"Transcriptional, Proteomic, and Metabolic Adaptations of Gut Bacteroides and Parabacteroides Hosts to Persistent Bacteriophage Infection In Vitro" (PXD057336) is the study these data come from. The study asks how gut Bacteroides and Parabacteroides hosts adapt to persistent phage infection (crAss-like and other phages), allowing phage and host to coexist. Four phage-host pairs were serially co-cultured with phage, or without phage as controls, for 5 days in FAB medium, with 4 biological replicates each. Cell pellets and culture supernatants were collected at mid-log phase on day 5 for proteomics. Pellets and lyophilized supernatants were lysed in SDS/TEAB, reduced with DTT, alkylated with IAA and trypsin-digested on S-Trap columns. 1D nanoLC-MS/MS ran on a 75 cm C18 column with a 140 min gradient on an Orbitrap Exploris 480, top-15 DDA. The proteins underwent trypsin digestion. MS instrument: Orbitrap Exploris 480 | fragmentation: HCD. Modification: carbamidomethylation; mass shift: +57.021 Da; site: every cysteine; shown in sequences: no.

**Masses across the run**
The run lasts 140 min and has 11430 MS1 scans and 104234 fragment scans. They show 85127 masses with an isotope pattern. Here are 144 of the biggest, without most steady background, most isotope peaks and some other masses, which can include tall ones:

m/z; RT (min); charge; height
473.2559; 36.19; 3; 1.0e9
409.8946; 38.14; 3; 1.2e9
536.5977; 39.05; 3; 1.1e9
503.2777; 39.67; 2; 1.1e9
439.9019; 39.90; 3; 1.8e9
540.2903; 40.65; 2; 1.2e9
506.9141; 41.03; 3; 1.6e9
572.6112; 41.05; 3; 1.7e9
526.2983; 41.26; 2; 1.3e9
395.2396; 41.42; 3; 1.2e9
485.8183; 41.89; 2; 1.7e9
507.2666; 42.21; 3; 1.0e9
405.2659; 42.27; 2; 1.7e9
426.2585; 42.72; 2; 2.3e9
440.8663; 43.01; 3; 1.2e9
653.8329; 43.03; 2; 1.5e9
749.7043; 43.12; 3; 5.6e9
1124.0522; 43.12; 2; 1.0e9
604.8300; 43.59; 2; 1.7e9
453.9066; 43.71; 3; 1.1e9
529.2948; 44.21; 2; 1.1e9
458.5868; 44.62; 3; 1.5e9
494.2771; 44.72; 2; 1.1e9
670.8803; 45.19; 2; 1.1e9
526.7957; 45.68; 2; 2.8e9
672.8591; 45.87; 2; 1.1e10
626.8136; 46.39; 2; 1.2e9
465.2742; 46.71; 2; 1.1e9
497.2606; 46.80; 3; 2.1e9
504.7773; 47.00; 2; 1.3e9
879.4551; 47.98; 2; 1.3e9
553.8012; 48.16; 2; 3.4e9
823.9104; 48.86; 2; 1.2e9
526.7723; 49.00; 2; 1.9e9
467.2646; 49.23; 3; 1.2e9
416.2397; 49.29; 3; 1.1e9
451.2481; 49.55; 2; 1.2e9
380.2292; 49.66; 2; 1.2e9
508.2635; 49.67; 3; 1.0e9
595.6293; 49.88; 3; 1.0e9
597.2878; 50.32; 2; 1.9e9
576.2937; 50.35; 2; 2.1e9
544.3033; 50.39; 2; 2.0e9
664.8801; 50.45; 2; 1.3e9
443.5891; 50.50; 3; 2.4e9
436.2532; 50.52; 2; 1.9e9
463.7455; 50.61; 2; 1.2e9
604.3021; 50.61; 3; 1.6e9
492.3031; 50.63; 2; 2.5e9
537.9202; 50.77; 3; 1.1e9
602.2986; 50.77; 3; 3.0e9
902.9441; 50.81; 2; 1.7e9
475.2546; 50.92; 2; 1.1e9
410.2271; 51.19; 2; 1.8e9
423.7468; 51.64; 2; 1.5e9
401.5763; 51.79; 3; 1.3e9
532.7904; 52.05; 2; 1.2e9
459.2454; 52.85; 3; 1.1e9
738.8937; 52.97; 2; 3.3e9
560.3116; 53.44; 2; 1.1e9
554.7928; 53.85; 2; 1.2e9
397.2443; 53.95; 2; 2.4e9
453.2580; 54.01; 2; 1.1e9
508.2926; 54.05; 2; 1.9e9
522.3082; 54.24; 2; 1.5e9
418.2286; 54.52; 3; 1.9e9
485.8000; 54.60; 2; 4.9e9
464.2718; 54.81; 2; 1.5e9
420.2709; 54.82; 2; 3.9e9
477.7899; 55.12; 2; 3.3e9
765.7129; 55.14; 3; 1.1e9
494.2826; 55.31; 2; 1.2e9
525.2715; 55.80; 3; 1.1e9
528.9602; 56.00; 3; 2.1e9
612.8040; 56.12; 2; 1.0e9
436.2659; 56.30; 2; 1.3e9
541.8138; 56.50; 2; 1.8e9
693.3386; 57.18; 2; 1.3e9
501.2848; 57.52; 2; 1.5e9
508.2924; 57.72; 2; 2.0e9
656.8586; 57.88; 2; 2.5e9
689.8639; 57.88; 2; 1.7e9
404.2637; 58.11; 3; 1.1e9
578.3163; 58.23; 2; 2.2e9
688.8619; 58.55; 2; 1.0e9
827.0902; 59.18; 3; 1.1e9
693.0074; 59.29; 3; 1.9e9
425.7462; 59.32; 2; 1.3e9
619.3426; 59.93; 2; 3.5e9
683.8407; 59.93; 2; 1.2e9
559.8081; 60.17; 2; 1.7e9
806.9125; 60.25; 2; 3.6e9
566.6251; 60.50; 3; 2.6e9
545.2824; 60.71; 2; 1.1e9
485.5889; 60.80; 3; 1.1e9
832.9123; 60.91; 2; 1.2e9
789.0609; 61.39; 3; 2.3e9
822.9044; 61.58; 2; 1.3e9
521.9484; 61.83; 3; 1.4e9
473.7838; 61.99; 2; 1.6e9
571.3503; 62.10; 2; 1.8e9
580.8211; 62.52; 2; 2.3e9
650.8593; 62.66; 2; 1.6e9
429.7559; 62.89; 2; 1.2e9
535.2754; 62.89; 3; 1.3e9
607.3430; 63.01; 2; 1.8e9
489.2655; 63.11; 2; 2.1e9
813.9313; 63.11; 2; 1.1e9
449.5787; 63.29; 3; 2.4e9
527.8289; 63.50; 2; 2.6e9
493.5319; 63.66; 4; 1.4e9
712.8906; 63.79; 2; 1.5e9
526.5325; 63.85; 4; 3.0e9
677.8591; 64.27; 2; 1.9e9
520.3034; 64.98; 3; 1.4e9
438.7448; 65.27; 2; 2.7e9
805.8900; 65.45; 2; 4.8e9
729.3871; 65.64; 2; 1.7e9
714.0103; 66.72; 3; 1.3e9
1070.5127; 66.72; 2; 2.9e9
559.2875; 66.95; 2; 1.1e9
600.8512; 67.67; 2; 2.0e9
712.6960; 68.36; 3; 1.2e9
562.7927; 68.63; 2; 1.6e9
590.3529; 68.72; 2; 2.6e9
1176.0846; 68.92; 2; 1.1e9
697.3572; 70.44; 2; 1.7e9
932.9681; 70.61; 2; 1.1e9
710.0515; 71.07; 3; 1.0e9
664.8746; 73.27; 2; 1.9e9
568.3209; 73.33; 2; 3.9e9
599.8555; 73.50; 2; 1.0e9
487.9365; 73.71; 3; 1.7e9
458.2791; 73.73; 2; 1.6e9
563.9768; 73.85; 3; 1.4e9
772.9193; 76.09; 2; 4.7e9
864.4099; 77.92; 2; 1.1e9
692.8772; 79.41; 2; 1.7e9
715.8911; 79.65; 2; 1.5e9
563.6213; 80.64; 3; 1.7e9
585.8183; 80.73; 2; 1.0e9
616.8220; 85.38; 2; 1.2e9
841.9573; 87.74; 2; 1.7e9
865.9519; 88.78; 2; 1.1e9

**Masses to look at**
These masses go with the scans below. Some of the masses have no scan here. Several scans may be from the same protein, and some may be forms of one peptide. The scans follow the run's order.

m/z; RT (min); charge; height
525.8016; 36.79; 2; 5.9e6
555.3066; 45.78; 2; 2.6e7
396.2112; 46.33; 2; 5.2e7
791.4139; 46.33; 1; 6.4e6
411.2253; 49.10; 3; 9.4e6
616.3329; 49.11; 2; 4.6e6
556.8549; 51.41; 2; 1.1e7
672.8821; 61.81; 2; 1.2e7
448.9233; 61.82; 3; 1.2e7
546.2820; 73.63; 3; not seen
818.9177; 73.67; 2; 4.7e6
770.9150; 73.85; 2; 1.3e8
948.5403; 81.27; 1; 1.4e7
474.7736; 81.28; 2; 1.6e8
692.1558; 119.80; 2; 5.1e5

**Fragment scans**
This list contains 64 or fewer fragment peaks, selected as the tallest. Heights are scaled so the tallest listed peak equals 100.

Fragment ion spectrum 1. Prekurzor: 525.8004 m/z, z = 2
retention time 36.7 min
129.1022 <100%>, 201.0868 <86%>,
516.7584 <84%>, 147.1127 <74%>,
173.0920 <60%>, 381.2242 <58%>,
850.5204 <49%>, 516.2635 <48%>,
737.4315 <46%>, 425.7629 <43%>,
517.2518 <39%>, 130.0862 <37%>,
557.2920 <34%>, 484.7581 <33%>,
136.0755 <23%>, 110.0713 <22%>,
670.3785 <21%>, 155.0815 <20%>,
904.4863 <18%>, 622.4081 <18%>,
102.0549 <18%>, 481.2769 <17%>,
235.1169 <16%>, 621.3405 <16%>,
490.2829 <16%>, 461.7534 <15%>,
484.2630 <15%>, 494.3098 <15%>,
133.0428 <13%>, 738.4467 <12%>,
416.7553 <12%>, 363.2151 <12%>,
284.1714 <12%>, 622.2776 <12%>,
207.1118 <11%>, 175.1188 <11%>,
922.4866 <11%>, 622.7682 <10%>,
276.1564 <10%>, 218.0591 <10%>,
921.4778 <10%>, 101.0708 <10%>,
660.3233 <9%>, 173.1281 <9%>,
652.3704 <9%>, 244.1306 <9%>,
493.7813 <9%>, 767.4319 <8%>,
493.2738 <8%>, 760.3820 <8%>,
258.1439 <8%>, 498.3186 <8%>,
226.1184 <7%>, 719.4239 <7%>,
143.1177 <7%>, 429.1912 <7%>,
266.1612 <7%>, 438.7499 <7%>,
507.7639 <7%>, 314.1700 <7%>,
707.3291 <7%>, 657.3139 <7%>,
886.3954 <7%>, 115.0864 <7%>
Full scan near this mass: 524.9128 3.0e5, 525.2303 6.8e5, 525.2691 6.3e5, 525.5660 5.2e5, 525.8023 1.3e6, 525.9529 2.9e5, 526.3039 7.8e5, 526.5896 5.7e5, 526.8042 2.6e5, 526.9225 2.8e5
Assigned peaks: 129.1022 = y1-H2O; 201.0868 = b2; 147.1127 = y1; 173.0920 = a2; 381.2242 = y3; 850.5204 = y7; 737.4315 = y6; 425.7629 = y7++; 130.0862 = y1-NH3; 557.2920 = b5; 110.0713 = H immonium; 670.3785 = b6; 904.4863 = b8; 622.4081 = y5; 102.0549 = E immonium; 481.2769 = y8-H2O++; 235.1169 = internal-PH; 490.2829 = y8++; 494.3098 = y4; 416.7553 = y7-H2O++; 363.2151 = y3-H2O; 284.1714 = y2; 652.3704 = b6-H2O; 244.1306 = internal-DK; 767.4319 = b7; 719.4239 = y6-H2O; 429.1912 = b4; 266.1612 = y2-H2O; 314.1700 = b3
Hits:
- AELDKLPHK - almost certain, 99%
Source protein: Indolepyruvate oxidoreductase subunit beta (DWX27_06605, A0AAQ0RU46, Bacteroides intestinalis)

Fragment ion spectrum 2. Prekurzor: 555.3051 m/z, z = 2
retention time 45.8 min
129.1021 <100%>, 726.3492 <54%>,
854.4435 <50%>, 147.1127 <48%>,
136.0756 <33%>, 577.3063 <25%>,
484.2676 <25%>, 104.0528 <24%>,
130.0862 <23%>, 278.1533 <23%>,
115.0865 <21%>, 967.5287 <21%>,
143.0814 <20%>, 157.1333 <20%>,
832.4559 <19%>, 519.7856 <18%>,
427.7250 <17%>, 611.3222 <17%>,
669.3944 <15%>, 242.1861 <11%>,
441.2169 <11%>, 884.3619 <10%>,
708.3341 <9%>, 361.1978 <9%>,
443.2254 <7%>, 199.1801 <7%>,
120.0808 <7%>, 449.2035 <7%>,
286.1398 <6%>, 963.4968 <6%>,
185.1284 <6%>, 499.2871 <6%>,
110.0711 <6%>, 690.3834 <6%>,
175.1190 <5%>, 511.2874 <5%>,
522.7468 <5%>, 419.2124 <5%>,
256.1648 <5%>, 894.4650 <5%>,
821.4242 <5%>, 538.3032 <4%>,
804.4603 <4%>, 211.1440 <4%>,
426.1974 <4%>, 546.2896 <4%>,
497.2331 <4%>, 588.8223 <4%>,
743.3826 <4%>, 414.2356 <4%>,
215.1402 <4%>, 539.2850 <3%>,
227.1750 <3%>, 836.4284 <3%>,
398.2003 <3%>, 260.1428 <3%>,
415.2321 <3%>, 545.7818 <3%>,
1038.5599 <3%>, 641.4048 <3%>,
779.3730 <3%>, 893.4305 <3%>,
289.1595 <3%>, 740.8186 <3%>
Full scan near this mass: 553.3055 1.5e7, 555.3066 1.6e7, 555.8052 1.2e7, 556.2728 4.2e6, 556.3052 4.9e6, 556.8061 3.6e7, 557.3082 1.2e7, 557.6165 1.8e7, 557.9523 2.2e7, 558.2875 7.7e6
Assigned peaks: 129.1021 = y1-H2O; 726.3492 = y6; 854.4435 = y7; 147.1127 = y1; 136.0756 = Y immonium; 484.2676 = y8++; 104.0528 = M immonium; 130.0862 = y1-NH3; 278.1533 = y2; 115.0865 = a2; 967.5287 = y8; 143.0814 = b2; 157.1333 = internal-AL-CO; 832.4559 = b8; 519.7856 = y9++; 427.7250 = y7++; 611.3222 = y5; 669.3944 = b7; 242.1861 = internal-LK; 441.2169 = y3; 708.3341 = y6-H2O; 449.2035 = internal-DGLY; 286.1398 = internal-DGL; 963.4968 = b9; 185.1284 = internal-AL; 499.2871 = b5; 419.2124 = y7-NH3++; 256.1648 = b3; 538.3032 = b6-H2O; 804.4603 = a8; 414.2356 = internal-LKDG; 539.2850 = b6-NH3; 836.4284 = y7-H2O; 260.1428 = y2-H2O; 1038.5599 = y9
Hits:
- AALKDGLYMK - almost certain, 99%
Source protein: Indolepyruvate oxidoreductase subunit beta (DWX27_06605, A0AAQ0RU46, Bacteroides intestinalis)

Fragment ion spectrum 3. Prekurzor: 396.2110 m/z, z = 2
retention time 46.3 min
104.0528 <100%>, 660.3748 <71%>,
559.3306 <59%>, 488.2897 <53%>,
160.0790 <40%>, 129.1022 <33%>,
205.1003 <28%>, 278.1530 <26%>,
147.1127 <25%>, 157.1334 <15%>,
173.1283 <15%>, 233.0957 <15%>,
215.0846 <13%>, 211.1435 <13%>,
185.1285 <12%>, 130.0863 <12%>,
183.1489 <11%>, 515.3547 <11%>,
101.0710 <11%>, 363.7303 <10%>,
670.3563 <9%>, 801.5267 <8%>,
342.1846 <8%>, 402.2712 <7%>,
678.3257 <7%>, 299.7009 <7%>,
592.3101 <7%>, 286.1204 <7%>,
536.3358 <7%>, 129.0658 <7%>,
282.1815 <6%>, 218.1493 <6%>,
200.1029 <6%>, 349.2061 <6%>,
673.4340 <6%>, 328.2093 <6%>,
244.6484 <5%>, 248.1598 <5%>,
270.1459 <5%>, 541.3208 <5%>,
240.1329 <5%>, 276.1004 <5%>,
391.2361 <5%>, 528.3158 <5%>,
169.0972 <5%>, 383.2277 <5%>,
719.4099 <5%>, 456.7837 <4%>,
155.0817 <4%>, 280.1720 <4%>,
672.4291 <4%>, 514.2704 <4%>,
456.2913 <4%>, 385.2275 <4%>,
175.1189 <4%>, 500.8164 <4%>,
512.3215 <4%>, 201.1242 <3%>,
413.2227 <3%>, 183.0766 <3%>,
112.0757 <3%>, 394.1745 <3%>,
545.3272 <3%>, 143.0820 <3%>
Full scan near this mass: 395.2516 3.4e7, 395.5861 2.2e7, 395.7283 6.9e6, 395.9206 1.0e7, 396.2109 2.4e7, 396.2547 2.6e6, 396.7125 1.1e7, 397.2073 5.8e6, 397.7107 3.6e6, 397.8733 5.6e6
Assigned peaks: 104.0528 = M immonium; 660.3748 = y6; 559.3306 = y5; 488.2897 = y4; 129.1022 = y1-H2O; 205.1003 = a2; 278.1530 = y2; 147.1127 = y1; 233.0957 = b2; 215.0846 = b2-H2O; 211.1435 = internal-PI; 130.0863 = y1-NH3; 183.1489 = internal-PI-CO; 342.1846 = internal-PIM; 286.1204 = b3-H2O; 282.1815 = internal-API; 244.6484 = y4++; 270.1459 = internal-TAP; 391.2361 = y3; 169.0972 = internal-AP; 383.2277 = internal-TAPI; 514.2704 = b5; 413.2227 = internal-APIM
Hits:
- MTAPIMK - almost certain, 99%
Source protein: Thioredoxin-2 (trxC, A0A6N2T0H9, Bacteroides intestinalis)
Looks chimeric with: AGM[Oxidation]IALAK, charge 2, m/z 395.73; its peaks: 129.0658 = b2; 218.1493 = y2; 276.1004 = b3; 402.2712 = y4; 515.3547 = y5; 719.4099 = y7

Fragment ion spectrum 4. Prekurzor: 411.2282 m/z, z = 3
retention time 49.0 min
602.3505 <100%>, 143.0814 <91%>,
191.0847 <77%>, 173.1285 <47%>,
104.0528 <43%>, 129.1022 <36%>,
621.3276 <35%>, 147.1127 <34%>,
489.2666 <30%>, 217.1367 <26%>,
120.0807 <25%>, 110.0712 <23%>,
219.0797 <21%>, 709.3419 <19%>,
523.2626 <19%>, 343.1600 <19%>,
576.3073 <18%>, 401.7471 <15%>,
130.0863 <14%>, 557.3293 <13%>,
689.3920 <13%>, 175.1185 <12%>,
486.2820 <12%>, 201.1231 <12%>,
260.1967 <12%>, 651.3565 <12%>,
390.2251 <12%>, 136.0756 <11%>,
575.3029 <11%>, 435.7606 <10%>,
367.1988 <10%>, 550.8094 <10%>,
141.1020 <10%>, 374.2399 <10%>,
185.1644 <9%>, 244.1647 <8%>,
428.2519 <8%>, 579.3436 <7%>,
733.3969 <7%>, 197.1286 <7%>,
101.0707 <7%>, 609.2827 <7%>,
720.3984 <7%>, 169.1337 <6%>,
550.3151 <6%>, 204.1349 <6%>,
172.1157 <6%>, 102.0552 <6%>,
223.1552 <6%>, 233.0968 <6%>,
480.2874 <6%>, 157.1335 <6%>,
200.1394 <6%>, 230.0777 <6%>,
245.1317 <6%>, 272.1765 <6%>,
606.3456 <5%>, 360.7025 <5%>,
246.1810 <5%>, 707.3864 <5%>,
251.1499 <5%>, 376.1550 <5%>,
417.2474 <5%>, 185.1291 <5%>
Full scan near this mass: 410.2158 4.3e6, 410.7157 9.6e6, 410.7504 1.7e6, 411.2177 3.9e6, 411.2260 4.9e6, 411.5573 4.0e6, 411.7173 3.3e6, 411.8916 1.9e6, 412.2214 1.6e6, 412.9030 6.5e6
Assigned peaks: 104.0528 = M immonium; 129.1022 = y1-H2O; 147.1127 = y1; 130.0863 = y1-NH3; 260.1967 = y2; 367.1988 = y6++; 374.2399 = y3; 733.3969 = y6; 102.0552 = E immonium
Hits:
- KGEAIVEMNLK - highly likely, 90%
Source protein: Indolepyruvate oxidoreductase subunit beta (DWX27_06605, A0AAQ0RU46, Bacteroides intestinalis)

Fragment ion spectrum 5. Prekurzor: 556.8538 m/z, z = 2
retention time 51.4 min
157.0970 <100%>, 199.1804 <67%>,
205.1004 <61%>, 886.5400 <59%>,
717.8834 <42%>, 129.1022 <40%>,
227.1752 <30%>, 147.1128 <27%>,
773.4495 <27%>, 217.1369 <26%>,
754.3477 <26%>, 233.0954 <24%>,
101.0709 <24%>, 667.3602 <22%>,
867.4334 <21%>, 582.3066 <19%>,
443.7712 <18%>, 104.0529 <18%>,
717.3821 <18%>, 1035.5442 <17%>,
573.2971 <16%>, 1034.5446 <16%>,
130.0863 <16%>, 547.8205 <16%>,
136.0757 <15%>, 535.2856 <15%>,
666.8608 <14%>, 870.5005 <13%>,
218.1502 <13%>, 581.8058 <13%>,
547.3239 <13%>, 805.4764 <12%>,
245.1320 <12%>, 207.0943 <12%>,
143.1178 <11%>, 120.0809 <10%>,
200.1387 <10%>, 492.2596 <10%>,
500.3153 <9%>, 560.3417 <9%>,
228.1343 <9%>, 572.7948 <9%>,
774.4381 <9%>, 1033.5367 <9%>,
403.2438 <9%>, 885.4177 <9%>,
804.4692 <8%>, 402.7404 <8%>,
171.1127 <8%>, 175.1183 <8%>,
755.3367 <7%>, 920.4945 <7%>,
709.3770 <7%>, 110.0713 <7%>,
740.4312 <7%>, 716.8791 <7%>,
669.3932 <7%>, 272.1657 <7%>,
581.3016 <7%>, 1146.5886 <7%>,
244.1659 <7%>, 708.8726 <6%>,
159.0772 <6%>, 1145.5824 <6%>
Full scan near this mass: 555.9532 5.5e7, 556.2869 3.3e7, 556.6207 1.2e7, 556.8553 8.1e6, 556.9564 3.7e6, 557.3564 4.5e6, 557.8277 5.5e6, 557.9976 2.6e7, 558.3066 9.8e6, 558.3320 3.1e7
Assigned peaks: 199.1804 = a2; 886.5400 = y8; 129.1022 = y1-H2O; 227.1752 = b2; 147.1128 = y1; 773.4495 = y7; 443.7712 = y8++; 130.0863 = y1-NH3; 218.1502 = y2; 200.1387 = y2-H2O; 500.3153 = y9++; 560.3417 = y5
Hits:
- IILNVDKVAK - more likely than not, 75%
- ILLNVDKVAK - less likely, 25%
Source protein: Indolepyruvate oxidoreductase subunit beta (DWX27_06605, A0AAQ0RU46, Bacteroides intestinalis)

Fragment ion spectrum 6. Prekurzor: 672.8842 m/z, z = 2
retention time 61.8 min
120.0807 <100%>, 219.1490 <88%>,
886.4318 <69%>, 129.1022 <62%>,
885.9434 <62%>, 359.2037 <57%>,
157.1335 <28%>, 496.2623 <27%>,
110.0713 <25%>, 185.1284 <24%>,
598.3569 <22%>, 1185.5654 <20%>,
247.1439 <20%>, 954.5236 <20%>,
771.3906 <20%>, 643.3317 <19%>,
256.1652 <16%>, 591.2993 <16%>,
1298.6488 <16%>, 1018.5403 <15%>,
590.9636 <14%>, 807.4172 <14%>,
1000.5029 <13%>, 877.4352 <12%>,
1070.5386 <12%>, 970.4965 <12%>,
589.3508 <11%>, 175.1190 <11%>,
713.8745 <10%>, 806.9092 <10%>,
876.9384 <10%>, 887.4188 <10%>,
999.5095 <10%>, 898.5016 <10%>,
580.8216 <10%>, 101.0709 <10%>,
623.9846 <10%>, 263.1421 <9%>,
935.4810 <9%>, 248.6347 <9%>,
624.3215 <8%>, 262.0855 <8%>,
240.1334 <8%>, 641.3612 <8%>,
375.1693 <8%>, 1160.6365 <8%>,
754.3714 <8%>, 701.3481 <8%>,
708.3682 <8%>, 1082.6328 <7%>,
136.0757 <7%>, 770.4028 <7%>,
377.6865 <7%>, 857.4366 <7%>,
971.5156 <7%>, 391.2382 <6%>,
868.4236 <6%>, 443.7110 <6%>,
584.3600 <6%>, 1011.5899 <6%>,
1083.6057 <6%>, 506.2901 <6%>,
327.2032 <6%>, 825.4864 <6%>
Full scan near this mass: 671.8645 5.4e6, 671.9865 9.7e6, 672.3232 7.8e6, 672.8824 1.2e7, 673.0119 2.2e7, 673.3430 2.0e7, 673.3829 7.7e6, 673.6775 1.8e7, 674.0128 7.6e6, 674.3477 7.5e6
Assigned peaks: 157.1335 = a2; 185.1284 = b2; 598.3569 = b12++; 954.5236 = b10; 256.1652 = b3; 589.3508 = b12-H2O++; 580.8216 = y11++; 263.1421 = y2; 641.3612 = b7; 1160.6365 = y11; 1082.6328 = b11; 391.2382 = y3; 327.2032 = b4; 825.4864 = b9
Hits:
- ALAAGKEIAEKLM - almost certain, 99%
Source protein: Indolepyruvate oxidoreductase subunit beta (DWX27_06605, A0AAQ0RU46, Bacteroides intestinalis)
Looks chimeric with: FVGTGEKLDAIDQFHPSR, charge 3, m/z 673.01; its peaks: 175.1190 = y1; 247.1439 = b2; 359.2037 = y3; 496.2623 = y4; 643.3317 = y5; 771.3906 = y6; 1070.5386 = y9; 1185.5654 = y10; 1298.6488 = y11

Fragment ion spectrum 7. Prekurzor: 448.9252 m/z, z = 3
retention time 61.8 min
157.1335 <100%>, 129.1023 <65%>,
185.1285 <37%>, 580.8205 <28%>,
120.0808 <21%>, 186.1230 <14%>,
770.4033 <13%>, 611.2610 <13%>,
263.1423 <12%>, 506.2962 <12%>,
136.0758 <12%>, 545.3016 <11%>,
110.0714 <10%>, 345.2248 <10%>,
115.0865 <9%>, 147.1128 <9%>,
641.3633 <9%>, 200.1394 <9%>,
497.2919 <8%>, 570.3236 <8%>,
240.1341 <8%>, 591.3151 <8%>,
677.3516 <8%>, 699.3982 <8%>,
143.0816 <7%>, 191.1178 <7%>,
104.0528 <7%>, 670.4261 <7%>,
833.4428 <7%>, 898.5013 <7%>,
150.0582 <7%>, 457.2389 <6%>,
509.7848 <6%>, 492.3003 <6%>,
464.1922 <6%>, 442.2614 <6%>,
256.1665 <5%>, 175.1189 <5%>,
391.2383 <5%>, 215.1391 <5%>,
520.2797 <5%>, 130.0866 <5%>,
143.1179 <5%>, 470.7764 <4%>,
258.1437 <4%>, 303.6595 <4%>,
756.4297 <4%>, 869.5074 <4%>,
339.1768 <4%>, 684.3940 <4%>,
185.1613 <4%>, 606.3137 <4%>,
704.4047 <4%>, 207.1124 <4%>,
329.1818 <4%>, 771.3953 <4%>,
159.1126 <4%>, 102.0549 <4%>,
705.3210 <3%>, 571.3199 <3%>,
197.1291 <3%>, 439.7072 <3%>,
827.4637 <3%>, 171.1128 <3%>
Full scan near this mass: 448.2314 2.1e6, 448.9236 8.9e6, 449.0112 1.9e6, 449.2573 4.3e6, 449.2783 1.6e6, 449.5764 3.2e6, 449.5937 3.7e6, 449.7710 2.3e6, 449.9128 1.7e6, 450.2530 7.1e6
Same neutral mass as scan 6, at another charge and at about the same time. The peaks in common include that scan's b2, b3, b7, y2, y3 and y11++.
Assigned peaks: 157.1335 = a2; 185.1285 = b2; 580.8205 = y11++; 263.1423 = y2; 545.3016 = y10++; 641.3633 = b7; 591.3151 = y5; 104.0528 = M immonium; 833.4428 = y7; 150.0582 = y1; 509.7848 = y9++; 256.1665 = b3; 391.2383 = y3; 520.2797 = y4; 704.4047 = y6; 329.1818 = internal-AEK; 102.0549 = E immonium
Hits:
- ALAAGKEIAEKLM - almost certain, 99%
Source protein: Indolepyruvate oxidoreductase subunit beta (DWX27_06605, A0AAQ0RU46, Bacteroides intestinalis)

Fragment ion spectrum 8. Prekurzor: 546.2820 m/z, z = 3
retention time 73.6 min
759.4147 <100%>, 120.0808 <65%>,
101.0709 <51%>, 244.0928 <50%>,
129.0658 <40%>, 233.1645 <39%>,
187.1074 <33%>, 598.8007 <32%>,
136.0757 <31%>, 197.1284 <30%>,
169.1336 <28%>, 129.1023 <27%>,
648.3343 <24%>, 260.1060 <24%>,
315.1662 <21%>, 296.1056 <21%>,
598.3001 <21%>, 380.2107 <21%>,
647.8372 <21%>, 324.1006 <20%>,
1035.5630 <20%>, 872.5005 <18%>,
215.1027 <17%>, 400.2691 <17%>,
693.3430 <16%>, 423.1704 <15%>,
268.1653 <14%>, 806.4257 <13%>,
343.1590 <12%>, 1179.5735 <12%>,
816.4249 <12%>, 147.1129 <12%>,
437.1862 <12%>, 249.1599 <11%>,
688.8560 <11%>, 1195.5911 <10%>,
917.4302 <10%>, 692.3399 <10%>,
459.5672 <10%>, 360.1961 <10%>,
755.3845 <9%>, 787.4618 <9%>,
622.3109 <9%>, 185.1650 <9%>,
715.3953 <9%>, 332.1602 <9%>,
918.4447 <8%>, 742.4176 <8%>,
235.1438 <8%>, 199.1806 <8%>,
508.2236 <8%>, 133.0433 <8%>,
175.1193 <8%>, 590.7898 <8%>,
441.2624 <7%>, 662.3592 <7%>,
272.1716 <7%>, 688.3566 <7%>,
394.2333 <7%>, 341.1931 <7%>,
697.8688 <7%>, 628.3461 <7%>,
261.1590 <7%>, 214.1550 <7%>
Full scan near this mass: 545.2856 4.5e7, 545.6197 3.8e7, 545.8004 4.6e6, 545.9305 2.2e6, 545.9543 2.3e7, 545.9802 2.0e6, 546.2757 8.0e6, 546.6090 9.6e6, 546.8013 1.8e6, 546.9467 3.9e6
Assigned peaks: 759.4147 = y6; 120.0808 = F immonium; 101.0709 = a2; 244.0928 = b3; 129.0658 = b2; 187.1074 = internal-DV-CO; 136.0757 = Y immonium; 648.3343 = y10++ 13C; 260.1060 = internal-VC; 315.1662 = a4; 296.1056 = internal-CY-CO; 598.3001 = y9++; 380.2107 = y6++; 647.8372 = y10++; 324.1006 = internal-CY; 1035.5630 = y8; 872.5005 = y7; 215.1027 = internal-DV; 400.2691 = y3; 423.1704 = internal-VCY; 343.1590 = b4; 437.1862 = internal-CYL; 688.8560 = y11-NH3++; 1195.5911 = y9; 133.0433 = C(cam) immonium; 175.1193 = y1; 662.3592 = y5; 272.1716 = y2; 688.3566 = y11-H2O++
Hits:
- GADVVCYLPFDKPR - highly likely, 90%
Source protein: 3-deoxy-D-manno-octulosonic acid transferase (EAJ06_01145, A0A4Q5HJ66, Bacteroides intestinalis)

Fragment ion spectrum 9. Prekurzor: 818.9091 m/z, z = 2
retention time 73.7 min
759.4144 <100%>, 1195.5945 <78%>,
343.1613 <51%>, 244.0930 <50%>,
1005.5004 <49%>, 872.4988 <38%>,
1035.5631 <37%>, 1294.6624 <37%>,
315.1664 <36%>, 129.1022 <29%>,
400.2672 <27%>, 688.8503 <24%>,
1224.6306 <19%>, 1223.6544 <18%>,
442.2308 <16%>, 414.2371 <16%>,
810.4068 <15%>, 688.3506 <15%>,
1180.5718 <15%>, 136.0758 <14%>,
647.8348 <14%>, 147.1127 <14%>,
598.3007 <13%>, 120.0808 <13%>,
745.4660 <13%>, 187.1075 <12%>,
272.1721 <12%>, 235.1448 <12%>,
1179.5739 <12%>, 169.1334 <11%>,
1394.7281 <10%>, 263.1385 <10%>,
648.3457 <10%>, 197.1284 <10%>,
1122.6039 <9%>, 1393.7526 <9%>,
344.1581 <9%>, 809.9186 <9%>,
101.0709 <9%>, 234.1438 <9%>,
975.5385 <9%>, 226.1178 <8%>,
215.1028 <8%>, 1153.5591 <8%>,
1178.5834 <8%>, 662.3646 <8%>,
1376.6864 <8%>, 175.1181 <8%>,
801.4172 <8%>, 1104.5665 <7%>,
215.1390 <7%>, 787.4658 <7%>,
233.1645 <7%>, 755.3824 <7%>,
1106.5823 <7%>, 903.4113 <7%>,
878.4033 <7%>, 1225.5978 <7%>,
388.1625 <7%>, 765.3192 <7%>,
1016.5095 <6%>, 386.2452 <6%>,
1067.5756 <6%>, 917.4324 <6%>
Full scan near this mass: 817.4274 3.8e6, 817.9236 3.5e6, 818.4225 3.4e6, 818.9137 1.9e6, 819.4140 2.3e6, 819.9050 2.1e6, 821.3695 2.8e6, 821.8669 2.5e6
The same neutral mass as scan 8, in a different charge state and at about the same time. The peaks in common include scan 8's y3, y5, y6, y7, y8, y9, y9++ and y10++.
Assigned peaks: 759.4144 = y6; 1195.5945 = y9; 343.1613 = b4; 244.0930 = b3; 872.4988 = y7; 1035.5631 = y8; 1294.6624 = y10; 315.1664 = a4; 400.2672 = y3; 688.8503 = y11-NH3++; 442.2308 = b5; 414.2371 = a5; 136.0758 = Y immonium; 647.8348 = y10++; 598.3007 = y9++; 120.0808 = F immonium; 187.1075 = internal-DV-CO; 272.1721 = y2; 101.0709 = a2; 215.1028 = internal-DV; 662.3646 = y5; 175.1181 = y1; 878.4033 = b8; 765.3192 = b7
Hits:
- GADVVCYLPFDKPR - almost certain, 99%
Source protein: 3-deoxy-D-manno-octulosonic acid transferase (EAJ06_01145, A0A4Q5HJ66, Bacteroides intestinalis)

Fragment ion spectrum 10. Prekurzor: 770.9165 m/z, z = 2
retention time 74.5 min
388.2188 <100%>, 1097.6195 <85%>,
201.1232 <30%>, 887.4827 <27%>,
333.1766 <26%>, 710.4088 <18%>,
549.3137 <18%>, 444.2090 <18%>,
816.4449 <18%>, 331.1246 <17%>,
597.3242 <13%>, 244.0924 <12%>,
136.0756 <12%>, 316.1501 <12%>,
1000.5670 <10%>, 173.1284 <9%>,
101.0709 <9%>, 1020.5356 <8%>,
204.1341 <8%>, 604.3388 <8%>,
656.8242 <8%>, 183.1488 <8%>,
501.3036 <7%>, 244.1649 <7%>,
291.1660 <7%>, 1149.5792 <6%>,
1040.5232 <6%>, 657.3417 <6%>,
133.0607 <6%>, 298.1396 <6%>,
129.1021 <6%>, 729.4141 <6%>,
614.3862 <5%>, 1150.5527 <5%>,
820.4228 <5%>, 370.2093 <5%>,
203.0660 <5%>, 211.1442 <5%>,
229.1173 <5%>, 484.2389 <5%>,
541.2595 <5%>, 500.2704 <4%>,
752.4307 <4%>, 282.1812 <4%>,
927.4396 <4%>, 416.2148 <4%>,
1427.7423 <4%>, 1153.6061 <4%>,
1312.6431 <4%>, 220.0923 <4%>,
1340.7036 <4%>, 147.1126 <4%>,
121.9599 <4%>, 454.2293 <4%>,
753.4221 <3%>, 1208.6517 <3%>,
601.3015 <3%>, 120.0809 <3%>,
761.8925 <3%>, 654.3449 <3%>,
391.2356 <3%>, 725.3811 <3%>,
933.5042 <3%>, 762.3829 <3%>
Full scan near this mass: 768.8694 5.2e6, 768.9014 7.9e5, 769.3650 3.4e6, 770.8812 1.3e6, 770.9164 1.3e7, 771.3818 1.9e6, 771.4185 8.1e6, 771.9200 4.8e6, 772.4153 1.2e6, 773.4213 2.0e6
Assigned peaks: 388.2188 = y4; 1097.6195 = y11; 201.1232 = b2; 887.4827 = y9; 549.3137 = y11++; 444.2090 = b4; 816.4449 = y8; 331.1246 = internal-SDQ; 597.3242 = internal-PIASDL; 244.0924 = internal-DQ; 316.1501 = b3; 1000.5670 = y10; 173.1284 = a2; 101.0709 = Q immonium; 204.1341 = y2; 604.3388 = y12-H2O++; 183.1488 = internal-PI-CO; 501.3036 = y5; 291.1660 = y3; 1040.5232 = b10; 298.1396 = b3-H2O; 129.1021 = y1-H2O; 729.4141 = y7; 614.3862 = y6; 370.2093 = y4-H2O; 203.0660 = internal-SD; 211.1442 = internal-PI; 484.2389 = internal-PIASD; 541.2595 = b5; 282.1812 = internal-PIA; 927.4396 = b9; 416.2148 = a4; 1427.7423 = y14; 1153.6061 = b11; 1340.7036 = y13; 147.1126 = y1; 454.2293 = internal-DQPI; 1208.6517 = y12-NH3; 654.3449 = b6; 725.3811 = b7
Hits:
- ISDQPIASDLIPSGK - almost certain, 99%
Source protein: Indolepyruvate oxidoreductase subunit beta (DWX27_06605, A0AAQ0RU46, Bacteroides intestinalis)
Looks chimeric with: DLYESIEKGDFPK, charge 2, m/z 770.88; its peaks: 229.1173 = b2; 244.1649 = y2; 391.2356 = y3; 820.4228 = y7; 933.5042 = y8; 1020.5356 = y9; 1149.5792 = y10; 1312.6431 = y11

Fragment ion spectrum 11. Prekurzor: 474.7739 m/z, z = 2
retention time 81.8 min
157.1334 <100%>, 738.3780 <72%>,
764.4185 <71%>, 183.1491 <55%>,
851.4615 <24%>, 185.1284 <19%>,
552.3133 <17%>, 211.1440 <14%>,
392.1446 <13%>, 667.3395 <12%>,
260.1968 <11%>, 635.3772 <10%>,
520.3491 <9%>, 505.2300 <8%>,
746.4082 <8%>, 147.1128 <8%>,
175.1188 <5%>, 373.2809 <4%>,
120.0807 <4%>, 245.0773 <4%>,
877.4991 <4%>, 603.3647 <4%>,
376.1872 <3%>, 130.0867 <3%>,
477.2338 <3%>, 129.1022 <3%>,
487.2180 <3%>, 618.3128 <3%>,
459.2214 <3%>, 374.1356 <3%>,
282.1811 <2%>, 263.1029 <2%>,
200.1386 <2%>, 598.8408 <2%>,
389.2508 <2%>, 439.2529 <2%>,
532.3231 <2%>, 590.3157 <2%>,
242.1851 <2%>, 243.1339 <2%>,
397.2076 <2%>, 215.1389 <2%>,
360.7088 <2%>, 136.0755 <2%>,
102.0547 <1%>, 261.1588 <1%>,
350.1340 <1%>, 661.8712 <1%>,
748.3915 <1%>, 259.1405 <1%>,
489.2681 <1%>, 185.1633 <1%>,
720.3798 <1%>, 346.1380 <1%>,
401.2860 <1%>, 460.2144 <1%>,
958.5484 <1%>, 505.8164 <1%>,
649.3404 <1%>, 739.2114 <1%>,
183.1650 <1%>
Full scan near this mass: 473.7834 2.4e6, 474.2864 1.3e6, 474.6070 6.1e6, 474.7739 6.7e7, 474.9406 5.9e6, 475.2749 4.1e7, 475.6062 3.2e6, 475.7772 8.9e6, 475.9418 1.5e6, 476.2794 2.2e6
Assigned peaks: 157.1334 = a2; 764.4185 = y6; 185.1284 = b2; 392.1446 = internal-EDF; 260.1968 = y2; 635.3772 = y5; 520.3491 = y4; 505.2300 = internal-IEDF; 746.4082 = y6-H2O; 147.1128 = y1; 373.2809 = y3; 120.0807 = F immonium; 245.0773 = internal-ED; 877.4991 = y7; 376.1872 = internal-DFL; 130.0867 = y1-NH3; 129.1022 = y1-H2O; 374.1356 = internal-EDF-H2O; 263.1029 = internal-DF; 439.2529 = y7++; 242.1851 = y2-H2O; 243.1339 = internal-IE; 215.1389 = internal-IE-CO; 102.0547 = E immonium; 261.1588 = internal-FL; 489.2681 = internal-DFLL
Hits:
- AIEDFLLK - almost certain, 99%
Source protein: Thioredoxin-2 (trxC, A0A6N2T0H9, Bacteroides intestinalis)

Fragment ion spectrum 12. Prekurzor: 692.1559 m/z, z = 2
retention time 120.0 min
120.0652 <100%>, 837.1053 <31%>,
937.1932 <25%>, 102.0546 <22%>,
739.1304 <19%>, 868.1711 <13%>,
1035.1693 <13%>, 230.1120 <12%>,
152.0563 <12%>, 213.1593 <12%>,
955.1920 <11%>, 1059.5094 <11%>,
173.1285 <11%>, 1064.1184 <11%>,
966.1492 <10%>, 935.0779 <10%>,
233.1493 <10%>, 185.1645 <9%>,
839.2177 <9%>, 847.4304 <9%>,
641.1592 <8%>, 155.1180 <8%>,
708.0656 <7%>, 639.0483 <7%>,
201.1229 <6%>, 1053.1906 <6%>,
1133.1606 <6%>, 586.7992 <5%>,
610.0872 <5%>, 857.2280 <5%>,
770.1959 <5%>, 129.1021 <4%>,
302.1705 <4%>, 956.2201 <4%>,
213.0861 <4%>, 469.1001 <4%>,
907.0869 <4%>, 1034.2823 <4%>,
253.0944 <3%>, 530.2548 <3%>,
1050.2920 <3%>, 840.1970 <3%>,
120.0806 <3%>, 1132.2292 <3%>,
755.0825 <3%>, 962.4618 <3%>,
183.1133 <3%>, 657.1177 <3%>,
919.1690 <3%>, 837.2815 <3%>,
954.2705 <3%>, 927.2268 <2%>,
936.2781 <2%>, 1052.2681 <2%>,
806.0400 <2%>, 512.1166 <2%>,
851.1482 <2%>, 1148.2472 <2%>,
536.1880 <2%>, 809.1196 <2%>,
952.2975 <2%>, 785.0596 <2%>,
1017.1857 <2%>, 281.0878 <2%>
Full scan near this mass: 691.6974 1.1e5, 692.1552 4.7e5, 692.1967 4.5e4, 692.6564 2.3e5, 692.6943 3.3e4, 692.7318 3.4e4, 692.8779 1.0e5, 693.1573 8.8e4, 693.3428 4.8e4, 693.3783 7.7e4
Assigned peaks: -
Hits: no peptide assigned

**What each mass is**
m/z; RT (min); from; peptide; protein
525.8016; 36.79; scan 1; AELDKLPHK; Indolepyruvate oxidoreductase subunit beta (A0AAQ0RU46)
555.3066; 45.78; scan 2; AALKDGLYMK; Indolepyruvate oxidoreductase subunit beta (A0AAQ0RU46)
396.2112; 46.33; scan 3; MTAPIMK; trxC
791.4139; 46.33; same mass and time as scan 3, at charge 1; MTAPIMK; trxC
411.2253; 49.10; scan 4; KGEAIVEMNLK; Indolepyruvate oxidoreductase subunit beta (A0AAQ0RU46)
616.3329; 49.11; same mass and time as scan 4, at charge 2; KGEAIVEMNLK; Indolepyruvate oxidoreductase subunit beta (A0AAQ0RU46)
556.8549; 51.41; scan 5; IILNVDKVAK (I or L uncertain); Indolepyruvate oxidoreductase subunit beta (A0AAQ0RU46)
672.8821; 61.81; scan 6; ALAAGKEIAEKLM; Indolepyruvate oxidoreductase subunit beta (A0AAQ0RU46)
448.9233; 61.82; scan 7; ALAAGKEIAEKLM; Indolepyruvate oxidoreductase subunit beta (A0AAQ0RU46)
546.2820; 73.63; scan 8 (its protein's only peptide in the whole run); GADVVCYLPFDKPR; 3-deoxy-D-manno-octulosonic acid transferase (A0A4Q5HJ66) (rests on one peptide)
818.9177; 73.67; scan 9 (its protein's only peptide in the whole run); GADVVCYLPFDKPR; 3-deoxy-D-manno-octulosonic acid transferase (A0A4Q5HJ66) (rests on one peptide)
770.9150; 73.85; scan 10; ISDQPIASDLIPSGK; Indolepyruvate oxidoreductase subunit beta (A0AAQ0RU46)
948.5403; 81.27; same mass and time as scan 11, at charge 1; AIEDFLLK; trxC
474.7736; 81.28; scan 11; AIEDFLLK; trxC
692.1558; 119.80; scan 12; not assigned; -

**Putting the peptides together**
- Scans 1, 2, 4, 5, 6, 7 and 10: 6 peptides of Indolepyruvate oxidoreductase subunit beta (DWX27_06605, A0AAQ0RU46, Bacteroides intestinalis). These scans cover residues 25-34, 54-68, 114-132 and 170-193 of its 193 residues.
- Scans 3 and 11: 2 peptides of Thioredoxin-2 (trxC, A0A6N2T0H9, Bacteroides intestinalis). These scans cover residues 84-90 and 149-156 of its 158 residues.